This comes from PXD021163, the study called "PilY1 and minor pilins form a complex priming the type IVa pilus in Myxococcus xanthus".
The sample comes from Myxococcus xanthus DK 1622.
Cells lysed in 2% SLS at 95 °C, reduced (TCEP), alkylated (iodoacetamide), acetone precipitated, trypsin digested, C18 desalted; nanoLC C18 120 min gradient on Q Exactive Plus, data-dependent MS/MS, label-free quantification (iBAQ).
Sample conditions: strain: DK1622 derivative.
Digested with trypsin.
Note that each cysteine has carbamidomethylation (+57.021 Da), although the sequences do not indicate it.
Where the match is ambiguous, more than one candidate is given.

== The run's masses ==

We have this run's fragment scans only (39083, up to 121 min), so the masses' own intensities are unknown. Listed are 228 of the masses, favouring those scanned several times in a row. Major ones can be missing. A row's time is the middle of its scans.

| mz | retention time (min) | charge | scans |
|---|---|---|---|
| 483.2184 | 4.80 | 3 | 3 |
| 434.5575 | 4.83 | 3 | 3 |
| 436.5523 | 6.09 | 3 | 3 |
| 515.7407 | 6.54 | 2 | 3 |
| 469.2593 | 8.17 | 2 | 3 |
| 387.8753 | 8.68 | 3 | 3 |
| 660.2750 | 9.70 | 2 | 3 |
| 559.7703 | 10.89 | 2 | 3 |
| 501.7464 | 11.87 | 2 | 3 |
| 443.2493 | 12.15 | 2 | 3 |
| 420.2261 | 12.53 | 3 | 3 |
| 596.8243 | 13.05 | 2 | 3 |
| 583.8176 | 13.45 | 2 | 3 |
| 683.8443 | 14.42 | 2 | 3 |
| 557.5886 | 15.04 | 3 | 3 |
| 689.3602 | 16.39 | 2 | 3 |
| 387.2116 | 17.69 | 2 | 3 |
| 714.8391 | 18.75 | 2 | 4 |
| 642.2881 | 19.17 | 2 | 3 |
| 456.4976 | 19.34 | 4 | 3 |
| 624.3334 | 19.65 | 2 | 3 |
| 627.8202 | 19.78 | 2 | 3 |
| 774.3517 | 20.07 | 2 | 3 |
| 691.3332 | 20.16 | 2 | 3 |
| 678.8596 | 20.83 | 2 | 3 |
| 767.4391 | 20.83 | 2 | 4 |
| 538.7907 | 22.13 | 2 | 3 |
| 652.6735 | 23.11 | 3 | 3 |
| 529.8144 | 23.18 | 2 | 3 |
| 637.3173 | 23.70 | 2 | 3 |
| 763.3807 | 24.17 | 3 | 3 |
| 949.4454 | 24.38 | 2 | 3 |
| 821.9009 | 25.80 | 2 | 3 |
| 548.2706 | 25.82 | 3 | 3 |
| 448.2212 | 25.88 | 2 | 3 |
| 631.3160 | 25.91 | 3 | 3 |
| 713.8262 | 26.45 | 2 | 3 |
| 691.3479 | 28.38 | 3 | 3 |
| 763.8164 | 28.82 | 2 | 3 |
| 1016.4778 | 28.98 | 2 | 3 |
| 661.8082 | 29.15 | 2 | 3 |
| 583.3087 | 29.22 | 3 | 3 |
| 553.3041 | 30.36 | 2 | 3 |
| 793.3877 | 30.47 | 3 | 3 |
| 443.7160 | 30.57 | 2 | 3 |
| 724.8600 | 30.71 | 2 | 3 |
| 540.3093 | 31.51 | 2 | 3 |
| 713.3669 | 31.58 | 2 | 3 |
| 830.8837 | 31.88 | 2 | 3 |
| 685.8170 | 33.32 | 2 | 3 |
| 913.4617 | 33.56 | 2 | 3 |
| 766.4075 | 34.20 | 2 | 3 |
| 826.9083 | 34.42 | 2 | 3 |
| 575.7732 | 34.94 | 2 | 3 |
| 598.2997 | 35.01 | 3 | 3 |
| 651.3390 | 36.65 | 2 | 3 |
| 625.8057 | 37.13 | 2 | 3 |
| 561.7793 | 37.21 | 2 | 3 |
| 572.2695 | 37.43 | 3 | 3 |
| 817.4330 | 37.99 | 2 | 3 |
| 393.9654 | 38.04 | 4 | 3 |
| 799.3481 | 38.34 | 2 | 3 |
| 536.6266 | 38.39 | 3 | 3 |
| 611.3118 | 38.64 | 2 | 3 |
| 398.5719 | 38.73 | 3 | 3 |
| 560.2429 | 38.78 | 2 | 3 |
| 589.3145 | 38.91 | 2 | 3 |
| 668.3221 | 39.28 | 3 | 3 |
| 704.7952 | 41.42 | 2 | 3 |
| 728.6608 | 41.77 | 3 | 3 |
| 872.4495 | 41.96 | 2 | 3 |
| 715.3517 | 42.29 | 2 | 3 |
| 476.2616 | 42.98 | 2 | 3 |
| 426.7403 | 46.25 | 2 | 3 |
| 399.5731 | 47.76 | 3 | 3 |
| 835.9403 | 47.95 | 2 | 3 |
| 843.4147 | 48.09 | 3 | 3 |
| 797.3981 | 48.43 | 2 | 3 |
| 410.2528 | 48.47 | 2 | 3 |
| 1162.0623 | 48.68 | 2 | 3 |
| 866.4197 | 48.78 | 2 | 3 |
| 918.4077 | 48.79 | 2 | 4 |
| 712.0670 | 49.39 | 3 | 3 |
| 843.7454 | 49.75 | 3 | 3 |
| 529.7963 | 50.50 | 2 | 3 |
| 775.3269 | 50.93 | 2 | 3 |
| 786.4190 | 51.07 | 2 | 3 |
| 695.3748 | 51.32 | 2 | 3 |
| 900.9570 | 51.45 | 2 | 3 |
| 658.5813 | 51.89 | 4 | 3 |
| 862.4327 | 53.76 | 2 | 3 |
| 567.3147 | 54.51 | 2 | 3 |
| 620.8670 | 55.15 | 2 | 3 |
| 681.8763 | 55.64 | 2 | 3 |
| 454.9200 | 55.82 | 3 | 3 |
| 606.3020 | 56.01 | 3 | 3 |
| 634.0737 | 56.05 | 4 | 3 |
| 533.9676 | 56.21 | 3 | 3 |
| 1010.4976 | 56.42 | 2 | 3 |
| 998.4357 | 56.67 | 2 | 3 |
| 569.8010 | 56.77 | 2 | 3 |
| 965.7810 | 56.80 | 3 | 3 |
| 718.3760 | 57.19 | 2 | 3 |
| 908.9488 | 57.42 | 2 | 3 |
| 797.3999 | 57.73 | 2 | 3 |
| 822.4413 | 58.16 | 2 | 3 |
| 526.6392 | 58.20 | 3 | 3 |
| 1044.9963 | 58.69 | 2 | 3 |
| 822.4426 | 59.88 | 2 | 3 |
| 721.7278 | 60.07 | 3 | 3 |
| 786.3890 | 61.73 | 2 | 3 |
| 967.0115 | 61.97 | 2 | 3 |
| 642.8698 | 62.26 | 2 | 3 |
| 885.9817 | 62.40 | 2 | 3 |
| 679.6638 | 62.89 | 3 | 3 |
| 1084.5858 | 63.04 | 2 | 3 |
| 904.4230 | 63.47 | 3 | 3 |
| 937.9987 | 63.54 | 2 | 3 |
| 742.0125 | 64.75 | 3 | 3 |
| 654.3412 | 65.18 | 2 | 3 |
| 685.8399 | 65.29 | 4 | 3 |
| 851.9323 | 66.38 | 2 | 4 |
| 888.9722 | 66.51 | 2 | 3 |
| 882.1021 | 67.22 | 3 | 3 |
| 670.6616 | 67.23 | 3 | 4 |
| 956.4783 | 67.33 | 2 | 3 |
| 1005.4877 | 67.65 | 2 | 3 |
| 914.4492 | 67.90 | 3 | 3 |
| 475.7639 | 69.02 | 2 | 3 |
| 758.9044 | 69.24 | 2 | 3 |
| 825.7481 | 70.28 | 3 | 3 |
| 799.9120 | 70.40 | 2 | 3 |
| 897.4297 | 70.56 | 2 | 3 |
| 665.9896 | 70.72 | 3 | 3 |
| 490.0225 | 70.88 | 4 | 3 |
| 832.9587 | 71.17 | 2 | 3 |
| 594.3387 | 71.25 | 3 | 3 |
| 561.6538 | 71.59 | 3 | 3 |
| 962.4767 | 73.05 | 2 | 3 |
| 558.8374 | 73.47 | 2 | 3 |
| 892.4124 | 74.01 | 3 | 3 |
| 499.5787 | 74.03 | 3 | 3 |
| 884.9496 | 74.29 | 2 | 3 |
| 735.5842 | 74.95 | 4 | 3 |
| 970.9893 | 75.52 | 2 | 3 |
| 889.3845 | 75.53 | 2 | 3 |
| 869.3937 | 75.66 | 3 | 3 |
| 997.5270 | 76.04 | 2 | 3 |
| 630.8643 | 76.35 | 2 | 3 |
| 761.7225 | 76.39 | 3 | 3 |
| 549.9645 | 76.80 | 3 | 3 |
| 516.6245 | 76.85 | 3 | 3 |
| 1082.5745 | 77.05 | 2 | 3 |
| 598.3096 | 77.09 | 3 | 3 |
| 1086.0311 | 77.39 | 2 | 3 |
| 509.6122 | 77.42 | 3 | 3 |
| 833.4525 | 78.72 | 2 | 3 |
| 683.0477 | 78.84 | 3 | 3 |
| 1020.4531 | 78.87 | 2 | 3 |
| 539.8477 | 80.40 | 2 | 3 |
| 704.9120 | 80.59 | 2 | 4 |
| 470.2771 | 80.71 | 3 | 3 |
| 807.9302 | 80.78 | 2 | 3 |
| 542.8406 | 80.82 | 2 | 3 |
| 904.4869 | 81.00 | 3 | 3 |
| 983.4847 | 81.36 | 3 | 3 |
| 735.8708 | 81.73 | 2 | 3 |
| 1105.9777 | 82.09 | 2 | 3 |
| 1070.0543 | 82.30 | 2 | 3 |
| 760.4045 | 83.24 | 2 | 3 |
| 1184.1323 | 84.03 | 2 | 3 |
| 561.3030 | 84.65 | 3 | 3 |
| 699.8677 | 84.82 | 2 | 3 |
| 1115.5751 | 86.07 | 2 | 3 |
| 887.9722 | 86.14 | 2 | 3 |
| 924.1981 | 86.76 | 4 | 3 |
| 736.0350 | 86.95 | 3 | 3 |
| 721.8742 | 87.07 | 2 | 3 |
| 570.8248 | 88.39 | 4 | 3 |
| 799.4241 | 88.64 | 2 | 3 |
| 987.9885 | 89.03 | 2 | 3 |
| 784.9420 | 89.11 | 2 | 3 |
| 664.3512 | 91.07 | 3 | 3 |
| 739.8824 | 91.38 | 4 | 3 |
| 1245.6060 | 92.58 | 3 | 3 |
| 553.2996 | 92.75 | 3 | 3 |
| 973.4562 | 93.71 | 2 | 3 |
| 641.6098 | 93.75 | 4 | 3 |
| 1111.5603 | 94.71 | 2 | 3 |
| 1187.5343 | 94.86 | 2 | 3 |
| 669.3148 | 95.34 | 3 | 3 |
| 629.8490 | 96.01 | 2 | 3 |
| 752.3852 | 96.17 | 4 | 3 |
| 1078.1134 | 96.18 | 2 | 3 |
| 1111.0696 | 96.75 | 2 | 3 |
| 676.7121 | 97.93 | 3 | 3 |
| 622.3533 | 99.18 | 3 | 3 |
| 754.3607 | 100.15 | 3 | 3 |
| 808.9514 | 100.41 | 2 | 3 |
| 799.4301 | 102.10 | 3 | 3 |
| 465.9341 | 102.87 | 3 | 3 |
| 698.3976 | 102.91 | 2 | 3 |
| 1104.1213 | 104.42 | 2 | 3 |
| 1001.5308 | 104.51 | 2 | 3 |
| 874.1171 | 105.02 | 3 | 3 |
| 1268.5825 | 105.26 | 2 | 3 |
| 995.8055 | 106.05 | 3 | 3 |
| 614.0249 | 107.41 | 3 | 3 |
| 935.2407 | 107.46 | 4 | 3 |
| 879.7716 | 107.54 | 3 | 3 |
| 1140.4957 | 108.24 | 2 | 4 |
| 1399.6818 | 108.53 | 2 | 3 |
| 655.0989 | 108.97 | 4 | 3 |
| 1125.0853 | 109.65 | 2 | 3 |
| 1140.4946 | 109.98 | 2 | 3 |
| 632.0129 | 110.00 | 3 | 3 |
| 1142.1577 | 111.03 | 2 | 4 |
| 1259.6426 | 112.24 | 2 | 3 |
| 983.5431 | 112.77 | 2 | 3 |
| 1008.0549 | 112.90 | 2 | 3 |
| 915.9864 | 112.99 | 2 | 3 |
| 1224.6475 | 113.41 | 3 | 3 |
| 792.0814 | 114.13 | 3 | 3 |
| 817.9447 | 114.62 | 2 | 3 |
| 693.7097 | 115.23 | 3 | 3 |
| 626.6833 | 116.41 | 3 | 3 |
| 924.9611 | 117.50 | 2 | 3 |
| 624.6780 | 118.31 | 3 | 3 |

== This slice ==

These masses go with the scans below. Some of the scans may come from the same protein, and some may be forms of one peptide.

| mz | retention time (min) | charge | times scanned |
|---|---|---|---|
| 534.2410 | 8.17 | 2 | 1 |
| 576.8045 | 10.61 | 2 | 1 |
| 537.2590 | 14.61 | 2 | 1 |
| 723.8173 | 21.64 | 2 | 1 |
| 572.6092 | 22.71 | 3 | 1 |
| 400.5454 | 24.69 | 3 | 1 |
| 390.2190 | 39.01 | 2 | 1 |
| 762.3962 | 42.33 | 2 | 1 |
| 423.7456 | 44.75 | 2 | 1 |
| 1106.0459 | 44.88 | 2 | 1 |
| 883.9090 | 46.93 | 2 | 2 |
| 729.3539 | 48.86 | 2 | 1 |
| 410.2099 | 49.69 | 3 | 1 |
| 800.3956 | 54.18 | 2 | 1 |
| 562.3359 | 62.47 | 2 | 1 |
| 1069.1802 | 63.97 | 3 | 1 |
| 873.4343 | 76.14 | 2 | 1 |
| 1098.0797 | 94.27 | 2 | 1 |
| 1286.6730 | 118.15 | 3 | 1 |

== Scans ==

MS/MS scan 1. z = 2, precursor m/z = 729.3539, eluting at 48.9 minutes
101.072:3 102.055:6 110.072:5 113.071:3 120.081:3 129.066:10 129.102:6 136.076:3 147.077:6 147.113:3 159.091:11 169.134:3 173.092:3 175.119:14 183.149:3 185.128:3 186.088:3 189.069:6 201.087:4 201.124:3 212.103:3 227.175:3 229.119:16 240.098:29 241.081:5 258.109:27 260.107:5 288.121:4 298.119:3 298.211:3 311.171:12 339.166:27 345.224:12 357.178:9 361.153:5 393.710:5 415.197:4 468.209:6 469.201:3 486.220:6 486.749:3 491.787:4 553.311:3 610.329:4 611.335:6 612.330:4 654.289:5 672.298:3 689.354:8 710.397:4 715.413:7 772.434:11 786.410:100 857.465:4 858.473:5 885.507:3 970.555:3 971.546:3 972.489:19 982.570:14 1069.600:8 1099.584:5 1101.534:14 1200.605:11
Assignment: EQVEWPGTADAVR - confident, 99%
Labelled peaks: 175.119 y(1) | 345.224 y(3) | 689.354 y(7) | 786.410 y(8) | 393.710 y(8) 2+ | 972.489 y(9) | 486.749 y(9) 2+ | 1101.534 y(10) | 1200.605 y(11) | 258.109 b(2) | 357.178 b(3) | 486.220 b(4) | 672.298 b(5) | 240.098 b(2)-H2O | 241.081 b(2)-NH3 | 339.166 b(3)-H2O | 468.209 b(4)-H2O | 654.289 b(5)-H2O | 102.055 a(1) | 173.092 int TA | 201.124 int VE-CO | 229.119 int VE | 288.121 int TAD | 415.197 int VEW | 101.072 immonium Q | 159.091 immonium W

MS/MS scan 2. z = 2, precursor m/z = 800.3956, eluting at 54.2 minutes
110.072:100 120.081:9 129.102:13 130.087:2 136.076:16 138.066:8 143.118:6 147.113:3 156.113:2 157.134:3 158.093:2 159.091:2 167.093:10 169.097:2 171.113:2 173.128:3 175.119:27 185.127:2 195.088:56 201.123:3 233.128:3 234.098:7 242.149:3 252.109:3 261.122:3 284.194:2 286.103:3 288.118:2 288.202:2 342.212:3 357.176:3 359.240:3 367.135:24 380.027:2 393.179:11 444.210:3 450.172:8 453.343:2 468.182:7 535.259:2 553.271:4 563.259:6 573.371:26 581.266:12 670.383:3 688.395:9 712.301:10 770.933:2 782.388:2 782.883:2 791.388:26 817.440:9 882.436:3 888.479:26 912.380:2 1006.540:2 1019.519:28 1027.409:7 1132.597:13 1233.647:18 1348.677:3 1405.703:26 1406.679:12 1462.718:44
Assignment: HGGDTLMAEDTLALR - confident, 99%
Labelled peaks: 175.119 y(1) | 288.202 y(2) | 359.240 y(3) | 573.371 y(5) | 688.395 y(6) | 817.440 y(7) | 888.479 y(8) | 1019.519 y(9) | 1132.597 y(10) | 1233.647 y(11) | 1348.677 y(12) | 1405.703 y(13) | 1462.718 y(14) | 195.088 b(2) | 252.109 b(3) | 367.135 b(4) | 468.182 b(5) | 581.266 b(6) | 712.301 b(7) | 912.380 b(9) | 1027.409 b(10) | 158.093 y(1)-NH3 | 342.212 y(3)-NH3 | 670.383 y(6)-H2O | 234.098 b(3)-H2O | 450.172 b(5)-H2O | 563.259 b(6)-H2O | 167.093 a(2) | 553.271 a(6) | 791.388 p-H2O 2+ | 157.134 int LA-CO | 185.127 int LA | 110.072 immonium H

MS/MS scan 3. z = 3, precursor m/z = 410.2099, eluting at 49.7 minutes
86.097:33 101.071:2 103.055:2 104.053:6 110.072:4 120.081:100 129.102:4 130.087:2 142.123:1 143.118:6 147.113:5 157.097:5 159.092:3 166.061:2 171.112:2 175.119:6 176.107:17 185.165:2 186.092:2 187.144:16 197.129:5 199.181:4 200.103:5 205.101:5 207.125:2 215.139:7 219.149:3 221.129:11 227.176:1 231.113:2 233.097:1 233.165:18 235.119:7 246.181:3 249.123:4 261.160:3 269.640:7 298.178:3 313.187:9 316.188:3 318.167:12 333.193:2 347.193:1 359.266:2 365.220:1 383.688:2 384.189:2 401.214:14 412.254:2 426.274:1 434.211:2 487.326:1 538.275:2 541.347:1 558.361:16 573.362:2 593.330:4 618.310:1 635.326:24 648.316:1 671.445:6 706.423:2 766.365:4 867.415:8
Assignment: FTITMPHPER - confident, 99%
Labelled peaks: 175.119 y(1) | 401.214 y(3) | 538.275 y(4) | 269.640 y(4) 2+ | 635.326 y(5) | 318.167 y(5) 2+ | 766.365 y(6) | 383.688 y(6) 2+ | 867.415 y(7) | 434.211 y(7) 2+ | 249.123 b(2) | 384.189 y(3)-NH3 | 231.113 b(2)-H2O | 221.129 a(2) | 187.144 int TI-CO | 197.129 int TI-H2O | 205.101 int TM-CO | 207.125 int PH-CO | 215.139 int TI | 233.097 int TM | 235.119 int PH | 298.178 int TIT-H2O | 316.188 int TIT | 86.097 immonium L/I | 104.053 immonium M | 110.072 immonium H | 120.081 immonium F
Further peaks fit a co-eluting peptide: FLAQLVK, charge 2, m/z 409.76; its peaks: 147.113 y(1) | 246.181 y(2) | 261.160 b(2) | 359.266 y(3) | 487.326 y(4) | 558.361 y(5) | 671.445 y(6)

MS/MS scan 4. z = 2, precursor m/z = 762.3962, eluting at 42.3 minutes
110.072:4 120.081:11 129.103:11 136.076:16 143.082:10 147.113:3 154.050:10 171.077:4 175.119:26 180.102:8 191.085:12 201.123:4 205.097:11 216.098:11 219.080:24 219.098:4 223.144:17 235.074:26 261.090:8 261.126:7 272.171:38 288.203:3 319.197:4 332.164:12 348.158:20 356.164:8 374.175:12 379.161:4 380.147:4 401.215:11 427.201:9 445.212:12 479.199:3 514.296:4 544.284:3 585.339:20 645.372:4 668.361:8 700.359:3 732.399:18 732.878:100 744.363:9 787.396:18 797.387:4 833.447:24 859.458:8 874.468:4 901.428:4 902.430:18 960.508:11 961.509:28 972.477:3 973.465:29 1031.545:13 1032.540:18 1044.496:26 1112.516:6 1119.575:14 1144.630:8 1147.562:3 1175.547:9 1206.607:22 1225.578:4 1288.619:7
Assignment: FGISSAQTSSQAALR - confident, 99%
Labelled peaks: 175.119 y(1) | 288.203 y(2) | 645.372 y(6) | 732.399 y(7) | 833.447 y(8) | 961.509 y(9) | 1032.540 y(10) | 1119.575 y(11) | 1206.607 y(12) | 205.097 b(2) | 120.081 immonium F

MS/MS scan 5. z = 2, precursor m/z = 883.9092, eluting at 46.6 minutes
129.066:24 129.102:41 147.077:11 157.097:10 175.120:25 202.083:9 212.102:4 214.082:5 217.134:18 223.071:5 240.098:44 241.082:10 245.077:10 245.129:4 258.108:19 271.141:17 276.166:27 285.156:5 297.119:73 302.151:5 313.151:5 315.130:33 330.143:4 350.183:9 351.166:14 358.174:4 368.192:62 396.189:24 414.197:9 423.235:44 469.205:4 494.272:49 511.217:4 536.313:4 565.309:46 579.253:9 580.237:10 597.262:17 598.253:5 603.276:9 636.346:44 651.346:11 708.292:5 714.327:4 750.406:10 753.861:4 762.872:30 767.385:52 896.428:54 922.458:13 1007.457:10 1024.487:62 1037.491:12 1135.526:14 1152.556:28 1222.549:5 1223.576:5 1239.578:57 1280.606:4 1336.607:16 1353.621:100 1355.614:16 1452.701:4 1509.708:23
Assignment: EQGVNSQQEMAAAFTR - confident, 99%
Labelled peaks: 175.120 y(1) | 276.166 y(2) | 423.235 y(3) | 494.272 y(4) | 565.309 y(5) | 636.346 y(6) | 767.385 y(7) | 896.428 y(8) | 1024.487 y(9) | 1152.556 y(10) | 1239.578 y(11) | 1353.621 y(12) | 1452.701 y(13) | 1509.708 y(14) | 258.108 b(2) | 315.130 b(3) | 414.197 b(4) | 1007.457 y(9)-NH3 | 1135.526 y(10)-NH3 | 1222.549 y(11)-NH3 | 1336.607 y(12)-NH3 | 240.098 b(2)-H2O | 241.082 b(2)-NH3 | 297.119 b(3)-H2O | 396.189 b(4)-H2O | 511.217 b(5)-NH3 | 597.262 b(6)-H2O | 598.253 b(6)-NH3 | 129.102 int GV-CO | 157.097 int GV | 202.083 int NS | 271.141 int GVN | 285.156 int QGV | 330.143 int NSQ | 358.174 int GVNS

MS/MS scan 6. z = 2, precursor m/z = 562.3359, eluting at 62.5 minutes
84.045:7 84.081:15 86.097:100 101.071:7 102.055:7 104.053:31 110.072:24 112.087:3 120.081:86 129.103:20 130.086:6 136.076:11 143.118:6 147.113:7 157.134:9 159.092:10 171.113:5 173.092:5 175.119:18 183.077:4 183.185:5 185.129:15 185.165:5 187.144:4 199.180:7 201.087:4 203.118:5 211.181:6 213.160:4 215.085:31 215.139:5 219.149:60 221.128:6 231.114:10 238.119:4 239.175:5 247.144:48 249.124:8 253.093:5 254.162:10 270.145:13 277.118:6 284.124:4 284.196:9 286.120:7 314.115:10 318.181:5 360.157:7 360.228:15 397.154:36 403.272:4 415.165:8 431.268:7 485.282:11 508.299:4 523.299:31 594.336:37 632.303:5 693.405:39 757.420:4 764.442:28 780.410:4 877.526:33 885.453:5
Assignment: FVLAVAPRPPG - confident, 99%
Labelled peaks: 173.092 y(2) | 270.145 y(3) | 523.299 y(5) | 594.336 y(6) | 693.405 y(7) | 764.442 y(8) | 877.526 y(9) | 247.144 b(2) | 360.228 b(3) | 431.268 b(4) | 219.149 a(2) | 403.272 a(4) | 143.118 int AV-CO | 157.134 int LA-CO | 171.113 int AV | 185.129 int LA | 185.165 int VL-CO | 213.160 int VL | 254.162 int PR | 284.196 int VLA | 86.097 immonium L/I | 112.087 immonium R-NH3 | 120.081 immonium F

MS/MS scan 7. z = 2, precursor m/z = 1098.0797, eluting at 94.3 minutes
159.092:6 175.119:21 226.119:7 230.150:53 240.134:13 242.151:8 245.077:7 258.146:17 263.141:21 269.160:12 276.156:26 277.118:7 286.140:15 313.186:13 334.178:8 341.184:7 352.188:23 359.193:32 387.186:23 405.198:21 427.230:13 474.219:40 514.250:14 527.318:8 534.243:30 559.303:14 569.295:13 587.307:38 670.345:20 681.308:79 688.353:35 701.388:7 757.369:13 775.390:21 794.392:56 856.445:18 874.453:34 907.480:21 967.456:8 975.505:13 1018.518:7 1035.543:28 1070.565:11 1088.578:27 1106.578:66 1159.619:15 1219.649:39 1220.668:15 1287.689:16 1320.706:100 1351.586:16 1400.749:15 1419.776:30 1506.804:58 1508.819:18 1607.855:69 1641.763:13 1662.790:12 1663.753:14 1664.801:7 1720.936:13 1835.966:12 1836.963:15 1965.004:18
Assignment: none found

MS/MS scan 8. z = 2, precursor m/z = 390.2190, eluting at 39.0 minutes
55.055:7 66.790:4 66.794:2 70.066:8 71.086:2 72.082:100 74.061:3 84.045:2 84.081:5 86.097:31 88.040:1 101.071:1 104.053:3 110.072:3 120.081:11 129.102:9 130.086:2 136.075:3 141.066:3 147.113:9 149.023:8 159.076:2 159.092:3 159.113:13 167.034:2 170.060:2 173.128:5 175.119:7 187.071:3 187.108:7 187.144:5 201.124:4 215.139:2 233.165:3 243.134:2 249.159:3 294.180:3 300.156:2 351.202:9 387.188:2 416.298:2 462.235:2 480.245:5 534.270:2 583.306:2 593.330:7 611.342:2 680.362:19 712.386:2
Assignment: VSLEGFK - confident, 99%
Labelled peaks: 147.113 y(1) | 294.180 y(2) | 351.202 y(3) | 480.245 y(4) | 593.330 y(5) | 680.362 y(6) | 187.108 b(2) | 129.102 y(1)-H2O | 130.086 y(1)-NH3 | 462.235 y(4)-H2O | 159.113 a(2) | 159.076 int EG-CO | 173.128 int SL-CO | 187.071 int EG | 201.124 int SL | 215.139 int LE-CO | 243.134 int LE | 300.156 int LEG | 387.188 int SLEG | 72.082 immonium V | 84.045 immonium E-H2O | 84.081 immonium K-NH3 | 86.097 immonium L/I | 120.081 immonium F

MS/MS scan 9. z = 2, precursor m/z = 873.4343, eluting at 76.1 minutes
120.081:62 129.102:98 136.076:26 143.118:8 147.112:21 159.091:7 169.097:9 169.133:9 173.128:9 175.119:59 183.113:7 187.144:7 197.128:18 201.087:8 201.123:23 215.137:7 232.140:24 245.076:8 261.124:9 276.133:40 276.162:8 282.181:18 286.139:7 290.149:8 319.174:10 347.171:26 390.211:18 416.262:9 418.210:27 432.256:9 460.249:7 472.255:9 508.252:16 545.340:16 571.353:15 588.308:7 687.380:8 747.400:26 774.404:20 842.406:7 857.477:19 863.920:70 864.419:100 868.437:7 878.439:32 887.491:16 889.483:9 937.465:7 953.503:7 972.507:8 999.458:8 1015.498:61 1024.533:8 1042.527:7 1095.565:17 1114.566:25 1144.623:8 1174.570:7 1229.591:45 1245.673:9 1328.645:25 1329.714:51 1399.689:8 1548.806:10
Assignment: AGFAAVDVHMSDILSGR - confident, 99%
Labelled peaks: 175.119 y(1) | 232.140 y(2) | 319.174 y(3) | 432.256 y(4) | 545.340 y(5) | 747.400 y(7) | 878.439 y(8) | 1015.498 y(9) | 508.252 y(9) 2+ | 1114.566 y(10) | 1229.591 y(11) | 1399.689 y(13) | 276.133 b(3) | 347.171 b(4) | 418.210 b(5) | 868.437 b(9) | 390.211 a(5) | 173.128 int LS-CO | 183.113 int LS-H2O | 201.123 int LS | 286.139 int AVD | 290.149 int FAA | 120.081 immonium F

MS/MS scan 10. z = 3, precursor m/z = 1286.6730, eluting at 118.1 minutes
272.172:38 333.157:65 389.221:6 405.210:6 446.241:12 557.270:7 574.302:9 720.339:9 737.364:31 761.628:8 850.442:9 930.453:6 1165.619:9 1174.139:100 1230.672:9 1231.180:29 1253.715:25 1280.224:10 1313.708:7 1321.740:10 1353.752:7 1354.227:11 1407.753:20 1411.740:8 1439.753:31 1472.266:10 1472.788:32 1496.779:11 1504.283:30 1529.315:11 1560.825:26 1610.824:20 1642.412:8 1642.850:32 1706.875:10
Assignment: unassigned

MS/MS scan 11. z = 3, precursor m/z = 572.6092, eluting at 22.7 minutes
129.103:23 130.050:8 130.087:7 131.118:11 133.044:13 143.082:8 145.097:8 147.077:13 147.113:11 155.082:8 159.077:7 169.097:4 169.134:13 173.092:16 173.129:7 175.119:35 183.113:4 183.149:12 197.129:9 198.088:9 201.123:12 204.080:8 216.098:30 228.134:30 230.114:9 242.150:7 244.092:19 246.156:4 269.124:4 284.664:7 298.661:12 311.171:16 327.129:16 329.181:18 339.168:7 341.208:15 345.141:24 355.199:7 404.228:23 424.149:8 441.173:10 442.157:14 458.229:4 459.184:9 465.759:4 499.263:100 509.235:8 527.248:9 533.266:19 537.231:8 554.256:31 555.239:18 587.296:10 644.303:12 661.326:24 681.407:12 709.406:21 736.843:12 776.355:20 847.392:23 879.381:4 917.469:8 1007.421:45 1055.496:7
Assignment: LRDNPICADQESAAR - confident, 99%
Labelled peaks: 175.119 y(1) | 246.156 y(2) | 404.228 y(4) | 533.266 y(5) | 661.326 y(6) | 776.355 y(7) | 847.392 y(8) | 1007.421 y(9) | 499.263 b(4) | 298.661 b(5) 2+ | 709.406 b(6) | 355.199 b(6) 2+ | 1055.496 b(9) | 644.303 y(6)-NH3 | 681.407 a(6) | 230.114 int SAA | 327.129 int DNP | 345.141 int QES | 133.044 immonium C(cam)

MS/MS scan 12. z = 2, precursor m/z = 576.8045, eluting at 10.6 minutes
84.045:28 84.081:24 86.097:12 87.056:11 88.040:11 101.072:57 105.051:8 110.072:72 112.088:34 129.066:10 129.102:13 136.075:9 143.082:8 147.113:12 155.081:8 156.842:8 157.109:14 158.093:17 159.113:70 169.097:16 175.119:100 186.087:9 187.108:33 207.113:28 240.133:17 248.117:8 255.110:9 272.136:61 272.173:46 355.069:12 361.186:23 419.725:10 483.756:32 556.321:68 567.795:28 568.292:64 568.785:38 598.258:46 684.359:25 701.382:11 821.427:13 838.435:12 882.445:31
Assignment: SVQHSWRPR - confident, 99%
Labelled peaks: 175.119 y(1) | 272.173 y(2) | 701.382 y(5) | 838.435 y(6) | 419.725 y(6) 2+ | 483.756 y(7) 2+ | 187.108 b(2) | 157.109 y(1)-H2O | 158.093 y(1)-NH3 | 684.359 y(5)-NH3 | 821.427 y(6)-NH3 | 169.097 b(2)-H2O | 159.113 a(2) | 567.795 p-H2O 2+ | 568.292 p-NH3 2+ | 84.045 immonium Q-NH3 | 101.072 immonium Q | 110.072 immonium H | 112.088 immonium R-NH3

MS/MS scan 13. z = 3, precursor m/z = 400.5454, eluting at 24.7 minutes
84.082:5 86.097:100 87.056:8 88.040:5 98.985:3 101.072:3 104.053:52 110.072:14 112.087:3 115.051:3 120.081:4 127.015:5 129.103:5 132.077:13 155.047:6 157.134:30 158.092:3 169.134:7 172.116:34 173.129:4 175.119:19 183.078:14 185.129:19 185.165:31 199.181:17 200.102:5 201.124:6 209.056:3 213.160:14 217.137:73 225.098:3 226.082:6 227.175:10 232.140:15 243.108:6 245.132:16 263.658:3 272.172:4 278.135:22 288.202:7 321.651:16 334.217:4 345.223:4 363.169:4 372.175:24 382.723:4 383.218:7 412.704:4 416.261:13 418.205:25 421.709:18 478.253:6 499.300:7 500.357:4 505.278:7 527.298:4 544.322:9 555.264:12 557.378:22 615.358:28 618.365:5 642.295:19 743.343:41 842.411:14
Assignment: MLIVTSHGEGR - confident, 99%
Labelled peaks: 175.119 y(1) | 232.140 y(2) | 418.205 y(4) | 555.264 y(5) | 278.135 y(5) 2+ | 642.295 y(6) | 321.651 y(6) 2+ | 743.343 y(7) | 372.175 y(7) 2+ | 842.411 y(8) | 421.709 y(8) 2+ | 478.253 y(9) 2+ | 245.132 b(2) | 158.092 y(1)-NH3 | 363.169 y(7)-H2O 2+ | 412.704 y(8)-H2O 2+ | 217.137 a(2) | 173.129 int VT-CO | 185.165 int IV-CO | 199.181 int LI-CO | 201.124 int VT | 213.160 int IV | 225.098 int SH | 227.175 int LI | 86.097 immonium L/I | 104.053 immonium M | 110.072 immonium H | 112.087 immonium R-NH3

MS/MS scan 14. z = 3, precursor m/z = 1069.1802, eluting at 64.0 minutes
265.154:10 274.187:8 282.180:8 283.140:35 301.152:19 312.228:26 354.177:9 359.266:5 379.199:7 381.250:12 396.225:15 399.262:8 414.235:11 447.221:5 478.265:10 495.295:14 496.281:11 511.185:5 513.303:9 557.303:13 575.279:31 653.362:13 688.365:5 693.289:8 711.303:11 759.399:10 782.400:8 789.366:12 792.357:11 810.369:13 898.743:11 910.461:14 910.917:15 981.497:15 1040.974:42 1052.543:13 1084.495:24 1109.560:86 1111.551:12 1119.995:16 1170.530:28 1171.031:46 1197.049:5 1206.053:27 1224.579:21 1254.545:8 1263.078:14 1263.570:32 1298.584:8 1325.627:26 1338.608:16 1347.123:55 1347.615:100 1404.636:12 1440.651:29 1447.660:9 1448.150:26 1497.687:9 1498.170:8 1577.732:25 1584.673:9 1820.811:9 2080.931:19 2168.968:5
Assignment: VLVSNPANATASPYGWHDTN[+0.9840]GAAGAEYTTLR - confident, 99%
Labelled peaks: 653.362 y(5) | 782.400 y(6) | 910.461 y(8) | 981.497 y(9) | 1052.543 y(10) | 1109.560 y(11) | 1224.579 y(12) | 1325.627 y(13) | 1440.651 y(14) | 1577.732 y(15) | 789.366 y(15) 2+ | 1820.811 y(17) | 910.917 y(17) 2+ | 2080.931 y(19) | 1040.974 y(19) 2+ | 1084.495 y(20) 2+ | 1119.995 y(21) 2+ | 1170.530 y(22) 2+ | 1206.053 y(23) 2+ | 1263.078 y(24) 2+ | 1298.584 y(25) 2+ | 1347.123 y(26) 2+ | 1447.660 y(28) 2+ | 312.228 b(3) | 399.262 b(4) | 513.303 b(5) | 447.221 y(8)-NH3 2+ | 1197.049 y(23)-H2O 2+ | 1254.545 y(24)-NH3 2+ | 1338.608 y(26)-NH3 2+ | 381.250 b(4)-H2O | 495.295 b(5)-H2O | 496.281 b(5)-NH3 | 283.140 int NPA | 301.152 int VSN | 354.177 int PANA | 414.235 int LVSN | 1171.031 y(22) 2+ M+1 | 1263.570 y(24) 2+ M+1 | 1347.615 y(26) 2+ M+1 | 1448.150 y(28) 2+ M+1

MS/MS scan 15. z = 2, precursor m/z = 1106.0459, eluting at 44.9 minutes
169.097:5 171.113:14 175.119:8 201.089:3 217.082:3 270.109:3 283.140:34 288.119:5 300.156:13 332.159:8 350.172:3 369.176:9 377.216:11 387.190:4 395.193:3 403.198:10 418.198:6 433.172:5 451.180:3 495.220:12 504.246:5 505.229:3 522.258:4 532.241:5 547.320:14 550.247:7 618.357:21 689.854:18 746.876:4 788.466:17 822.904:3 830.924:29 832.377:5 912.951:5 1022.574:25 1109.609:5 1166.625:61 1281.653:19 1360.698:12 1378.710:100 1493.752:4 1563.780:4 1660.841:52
Assignment: VAESYPANPN[+0.9840]GSPHGIAGLTTR as its M+1 isotope - probable, 90%
Labelled peaks: 175.119 y(1) | 377.216 y(3) | 547.320 y(5) | 618.357 y(6) | 788.466 y(8) | 1022.574 y(10) | 1109.609 y(11) | 1166.625 y(12) | 1281.653 y(13) | 1378.710 y(14) | 689.854 y(14) 2+ | 746.876 y(15) 2+ | 1563.780 y(16) | 1660.841 y(17) | 830.924 y(17) 2+ | 171.113 b(2) | 300.156 b(3) | 387.190 b(4) | 550.247 b(5) | 832.377 b(8) | 1360.698 y(14)-H2O | 369.176 b(4)-H2O | 532.241 b(5)-H2O | 522.258 a(5) | 169.097 int PA | 217.082 int ES | 270.109 int PN[+0.9840]G | 283.140 int PAN | 288.119 int AES | 332.159 int YPA | 451.180 int AESY | 495.220 int PANPN[+0.9840]

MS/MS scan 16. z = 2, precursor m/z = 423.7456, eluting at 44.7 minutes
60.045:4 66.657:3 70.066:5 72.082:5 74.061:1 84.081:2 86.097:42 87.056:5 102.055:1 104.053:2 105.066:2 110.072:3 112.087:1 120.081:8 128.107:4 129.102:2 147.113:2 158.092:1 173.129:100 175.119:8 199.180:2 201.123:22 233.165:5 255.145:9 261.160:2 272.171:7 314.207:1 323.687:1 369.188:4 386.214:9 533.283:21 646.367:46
Assignment: SILFNPR - confident, 99%
Labelled peaks: 175.119 y(1) | 272.171 y(2) | 386.214 y(3) | 533.283 y(4) | 646.367 y(5) | 323.687 y(5) 2+ | 201.123 b(2) | 314.207 b(3) | 158.092 y(1)-NH3 | 255.145 y(2)-NH3 | 369.188 y(3)-NH3 | 60.045 a(1) | 173.129 a(2) | 233.165 int LF-CO | 261.160 int LF | 70.066 immonium P | 86.097 immonium L/I | 87.056 immonium N | 112.087 immonium R-NH3 | 120.081 immonium F

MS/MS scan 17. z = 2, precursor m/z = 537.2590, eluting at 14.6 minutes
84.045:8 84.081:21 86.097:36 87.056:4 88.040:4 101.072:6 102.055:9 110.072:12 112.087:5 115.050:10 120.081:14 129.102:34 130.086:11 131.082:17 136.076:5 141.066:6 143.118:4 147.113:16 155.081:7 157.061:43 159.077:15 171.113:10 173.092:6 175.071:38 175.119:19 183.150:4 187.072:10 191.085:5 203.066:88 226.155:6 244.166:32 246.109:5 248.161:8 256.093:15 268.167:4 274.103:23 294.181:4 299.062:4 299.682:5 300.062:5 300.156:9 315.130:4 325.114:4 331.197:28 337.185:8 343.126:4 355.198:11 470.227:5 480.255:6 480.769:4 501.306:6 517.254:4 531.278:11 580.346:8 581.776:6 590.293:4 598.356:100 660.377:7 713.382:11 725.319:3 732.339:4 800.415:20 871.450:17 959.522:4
Assignment: SDASDPGLSPK - confident, 99%
Labelled peaks: 147.113 y(1) | 244.166 y(2) | 331.197 y(3) | 501.306 y(5) | 598.356 y(6) | 299.682 y(6) 2+ | 713.382 y(7) | 800.415 y(8) | 871.450 y(9) | 203.066 b(2) | 274.103 b(3) | 129.102 y(1)-H2O | 130.086 y(1)-NH3 | 226.155 y(2)-H2O | 580.346 y(6)-H2O | 256.093 b(3)-H2O | 343.126 b(4)-H2O | 175.071 a(2) | 246.109 a(3) | 131.082 int AS-CO | 141.066 int AS-H2O | 143.118 int GL-CO | 155.081 int PG | 159.077 int AS | 171.113 int GL | 187.072 int DA | 268.167 int PGL | 355.198 int PGLS | 84.081 immonium K-NH3 | 86.097 immonium L/I | 88.040 immonium D

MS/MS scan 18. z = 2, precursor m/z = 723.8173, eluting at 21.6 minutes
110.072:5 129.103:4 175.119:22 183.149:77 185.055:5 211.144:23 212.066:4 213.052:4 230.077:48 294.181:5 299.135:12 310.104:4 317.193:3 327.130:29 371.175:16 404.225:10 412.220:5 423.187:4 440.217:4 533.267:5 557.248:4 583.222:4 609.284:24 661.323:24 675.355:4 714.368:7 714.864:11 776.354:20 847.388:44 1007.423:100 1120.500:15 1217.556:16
Compared with scan 11, this peptide measures about 269.19 Da lighter. Recurring here: that scan's y(1), y(4), y(5), y(6), y(7), y(8) and y(9). Shifted by that mass: that scan's b(4) to 230.077 (b(2) here), b(6) to 440.217 (b(4) here).
Assignment: DNPICADQESAAR - confident, 99%
Labelled peaks: 175.119 y(1) | 317.193 y(3) | 404.225 y(4) | 533.267 y(5) | 661.323 y(6) | 776.354 y(7) | 847.388 y(8) | 1007.423 y(9) | 1120.500 y(10) | 1217.556 y(11) | 609.284 y(11) 2+ | 230.077 b(2) | 327.130 b(3) | 440.217 b(4) | 212.066 b(2)-H2O | 213.052 b(2)-NH3 | 310.104 b(3)-NH3 | 423.187 b(4)-NH3 | 583.222 b(5)-NH3 | 299.135 a(3) | 412.220 a(4) | 183.149 int PI-CO | 211.144 int PI | 371.175 int PIC

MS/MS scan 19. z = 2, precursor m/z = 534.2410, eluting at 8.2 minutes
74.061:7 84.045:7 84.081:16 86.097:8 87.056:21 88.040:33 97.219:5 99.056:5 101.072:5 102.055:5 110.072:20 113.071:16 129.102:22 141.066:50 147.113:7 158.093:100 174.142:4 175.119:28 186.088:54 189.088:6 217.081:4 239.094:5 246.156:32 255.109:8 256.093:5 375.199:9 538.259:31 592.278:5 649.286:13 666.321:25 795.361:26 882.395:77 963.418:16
Assignment: NASEQYEAR - confident, 99%
Labelled peaks: 175.119 y(1) | 246.156 y(2) | 375.199 y(3) | 538.259 y(4) | 666.321 y(5) | 795.361 y(6) | 882.395 y(7) | 186.088 b(2) | 255.109 b(3)-H2O | 256.093 b(3)-NH3 | 87.056 a(1) | 158.093 a(2) | 189.088 int SE-CO | 217.081 int SE | 84.045 immonium E-H2O | 101.072 immonium Q | 102.055 immonium E

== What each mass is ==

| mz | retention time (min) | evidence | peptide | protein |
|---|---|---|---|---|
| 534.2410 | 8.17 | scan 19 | NASEQYEAR | purL |
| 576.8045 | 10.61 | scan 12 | SVQHSWRPR | purL |
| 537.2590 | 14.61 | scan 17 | SDASDPGLSPK | purL |
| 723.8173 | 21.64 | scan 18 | DNPICADQESAAR | purL |
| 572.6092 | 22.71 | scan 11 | LRDNPICADQESAAR | purL |
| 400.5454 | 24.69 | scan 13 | MLIVTSHGEGR | purL |
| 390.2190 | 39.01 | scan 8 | VSLEGFK | purL |
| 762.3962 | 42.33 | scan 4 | FGISSAQTSSQAALR | FTP domain-containing protein (Q1D660) |
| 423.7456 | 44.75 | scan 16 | SILFNPR | purL |
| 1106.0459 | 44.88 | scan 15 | VAESYPANPN[+0.9840]GSPHGIAGLTTR as its M+1 isotope | purL |
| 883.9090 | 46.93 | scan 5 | EQGVNSQQEMAAAFTR | purL |
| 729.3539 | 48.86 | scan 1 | EQVEWPGTADAVR | DinB-like domain-containing protein (Q1DBS4) |
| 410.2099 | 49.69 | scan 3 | FTITMPHPER | purL |
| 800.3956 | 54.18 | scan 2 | HGGDTLMAEDTLALR | purL |
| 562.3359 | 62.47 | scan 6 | FVLAVAPRPPG | DinB-like domain-containing protein (Q1DBS4) |
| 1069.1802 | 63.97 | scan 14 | VLVSNPANATASPYGWHDTN[+0.9840]GAAGAEYTTLR | FTP domain-containing protein (Q1D660) |
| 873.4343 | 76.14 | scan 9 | AGFAAVDVHMSDILSGR | purL |
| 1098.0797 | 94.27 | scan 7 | no label | - |
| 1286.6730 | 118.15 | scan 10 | no label | - |

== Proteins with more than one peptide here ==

- Scans 1 and 6: 2 peptides of DinB-like domain-containing protein (MXAN_1647, Q1DBS4). These scans cover residues 95-107 and 167-177 of its 177 residues.
- Scans 2, 3, 5, 8, 9, 11, 12, 13, 15, 16, 17, 18 and 19: 13 peptides of Phosphoribosylformylglycinamidine synthase (purL, Q1D9V4). These scans cover residues 972-986, 999-1024, 1051-1090, 1113-1119, 1164-1172, 1194-1204, 1233-1254, 1258-1267 and 1271-1279 of its 1299 residues.
- Scans 4 and 14: 2 peptides of FTP domain-containing protein (MXAN_3676, Q1D660). These scans cover residues 54-68 and 316-346 of its 697 residues.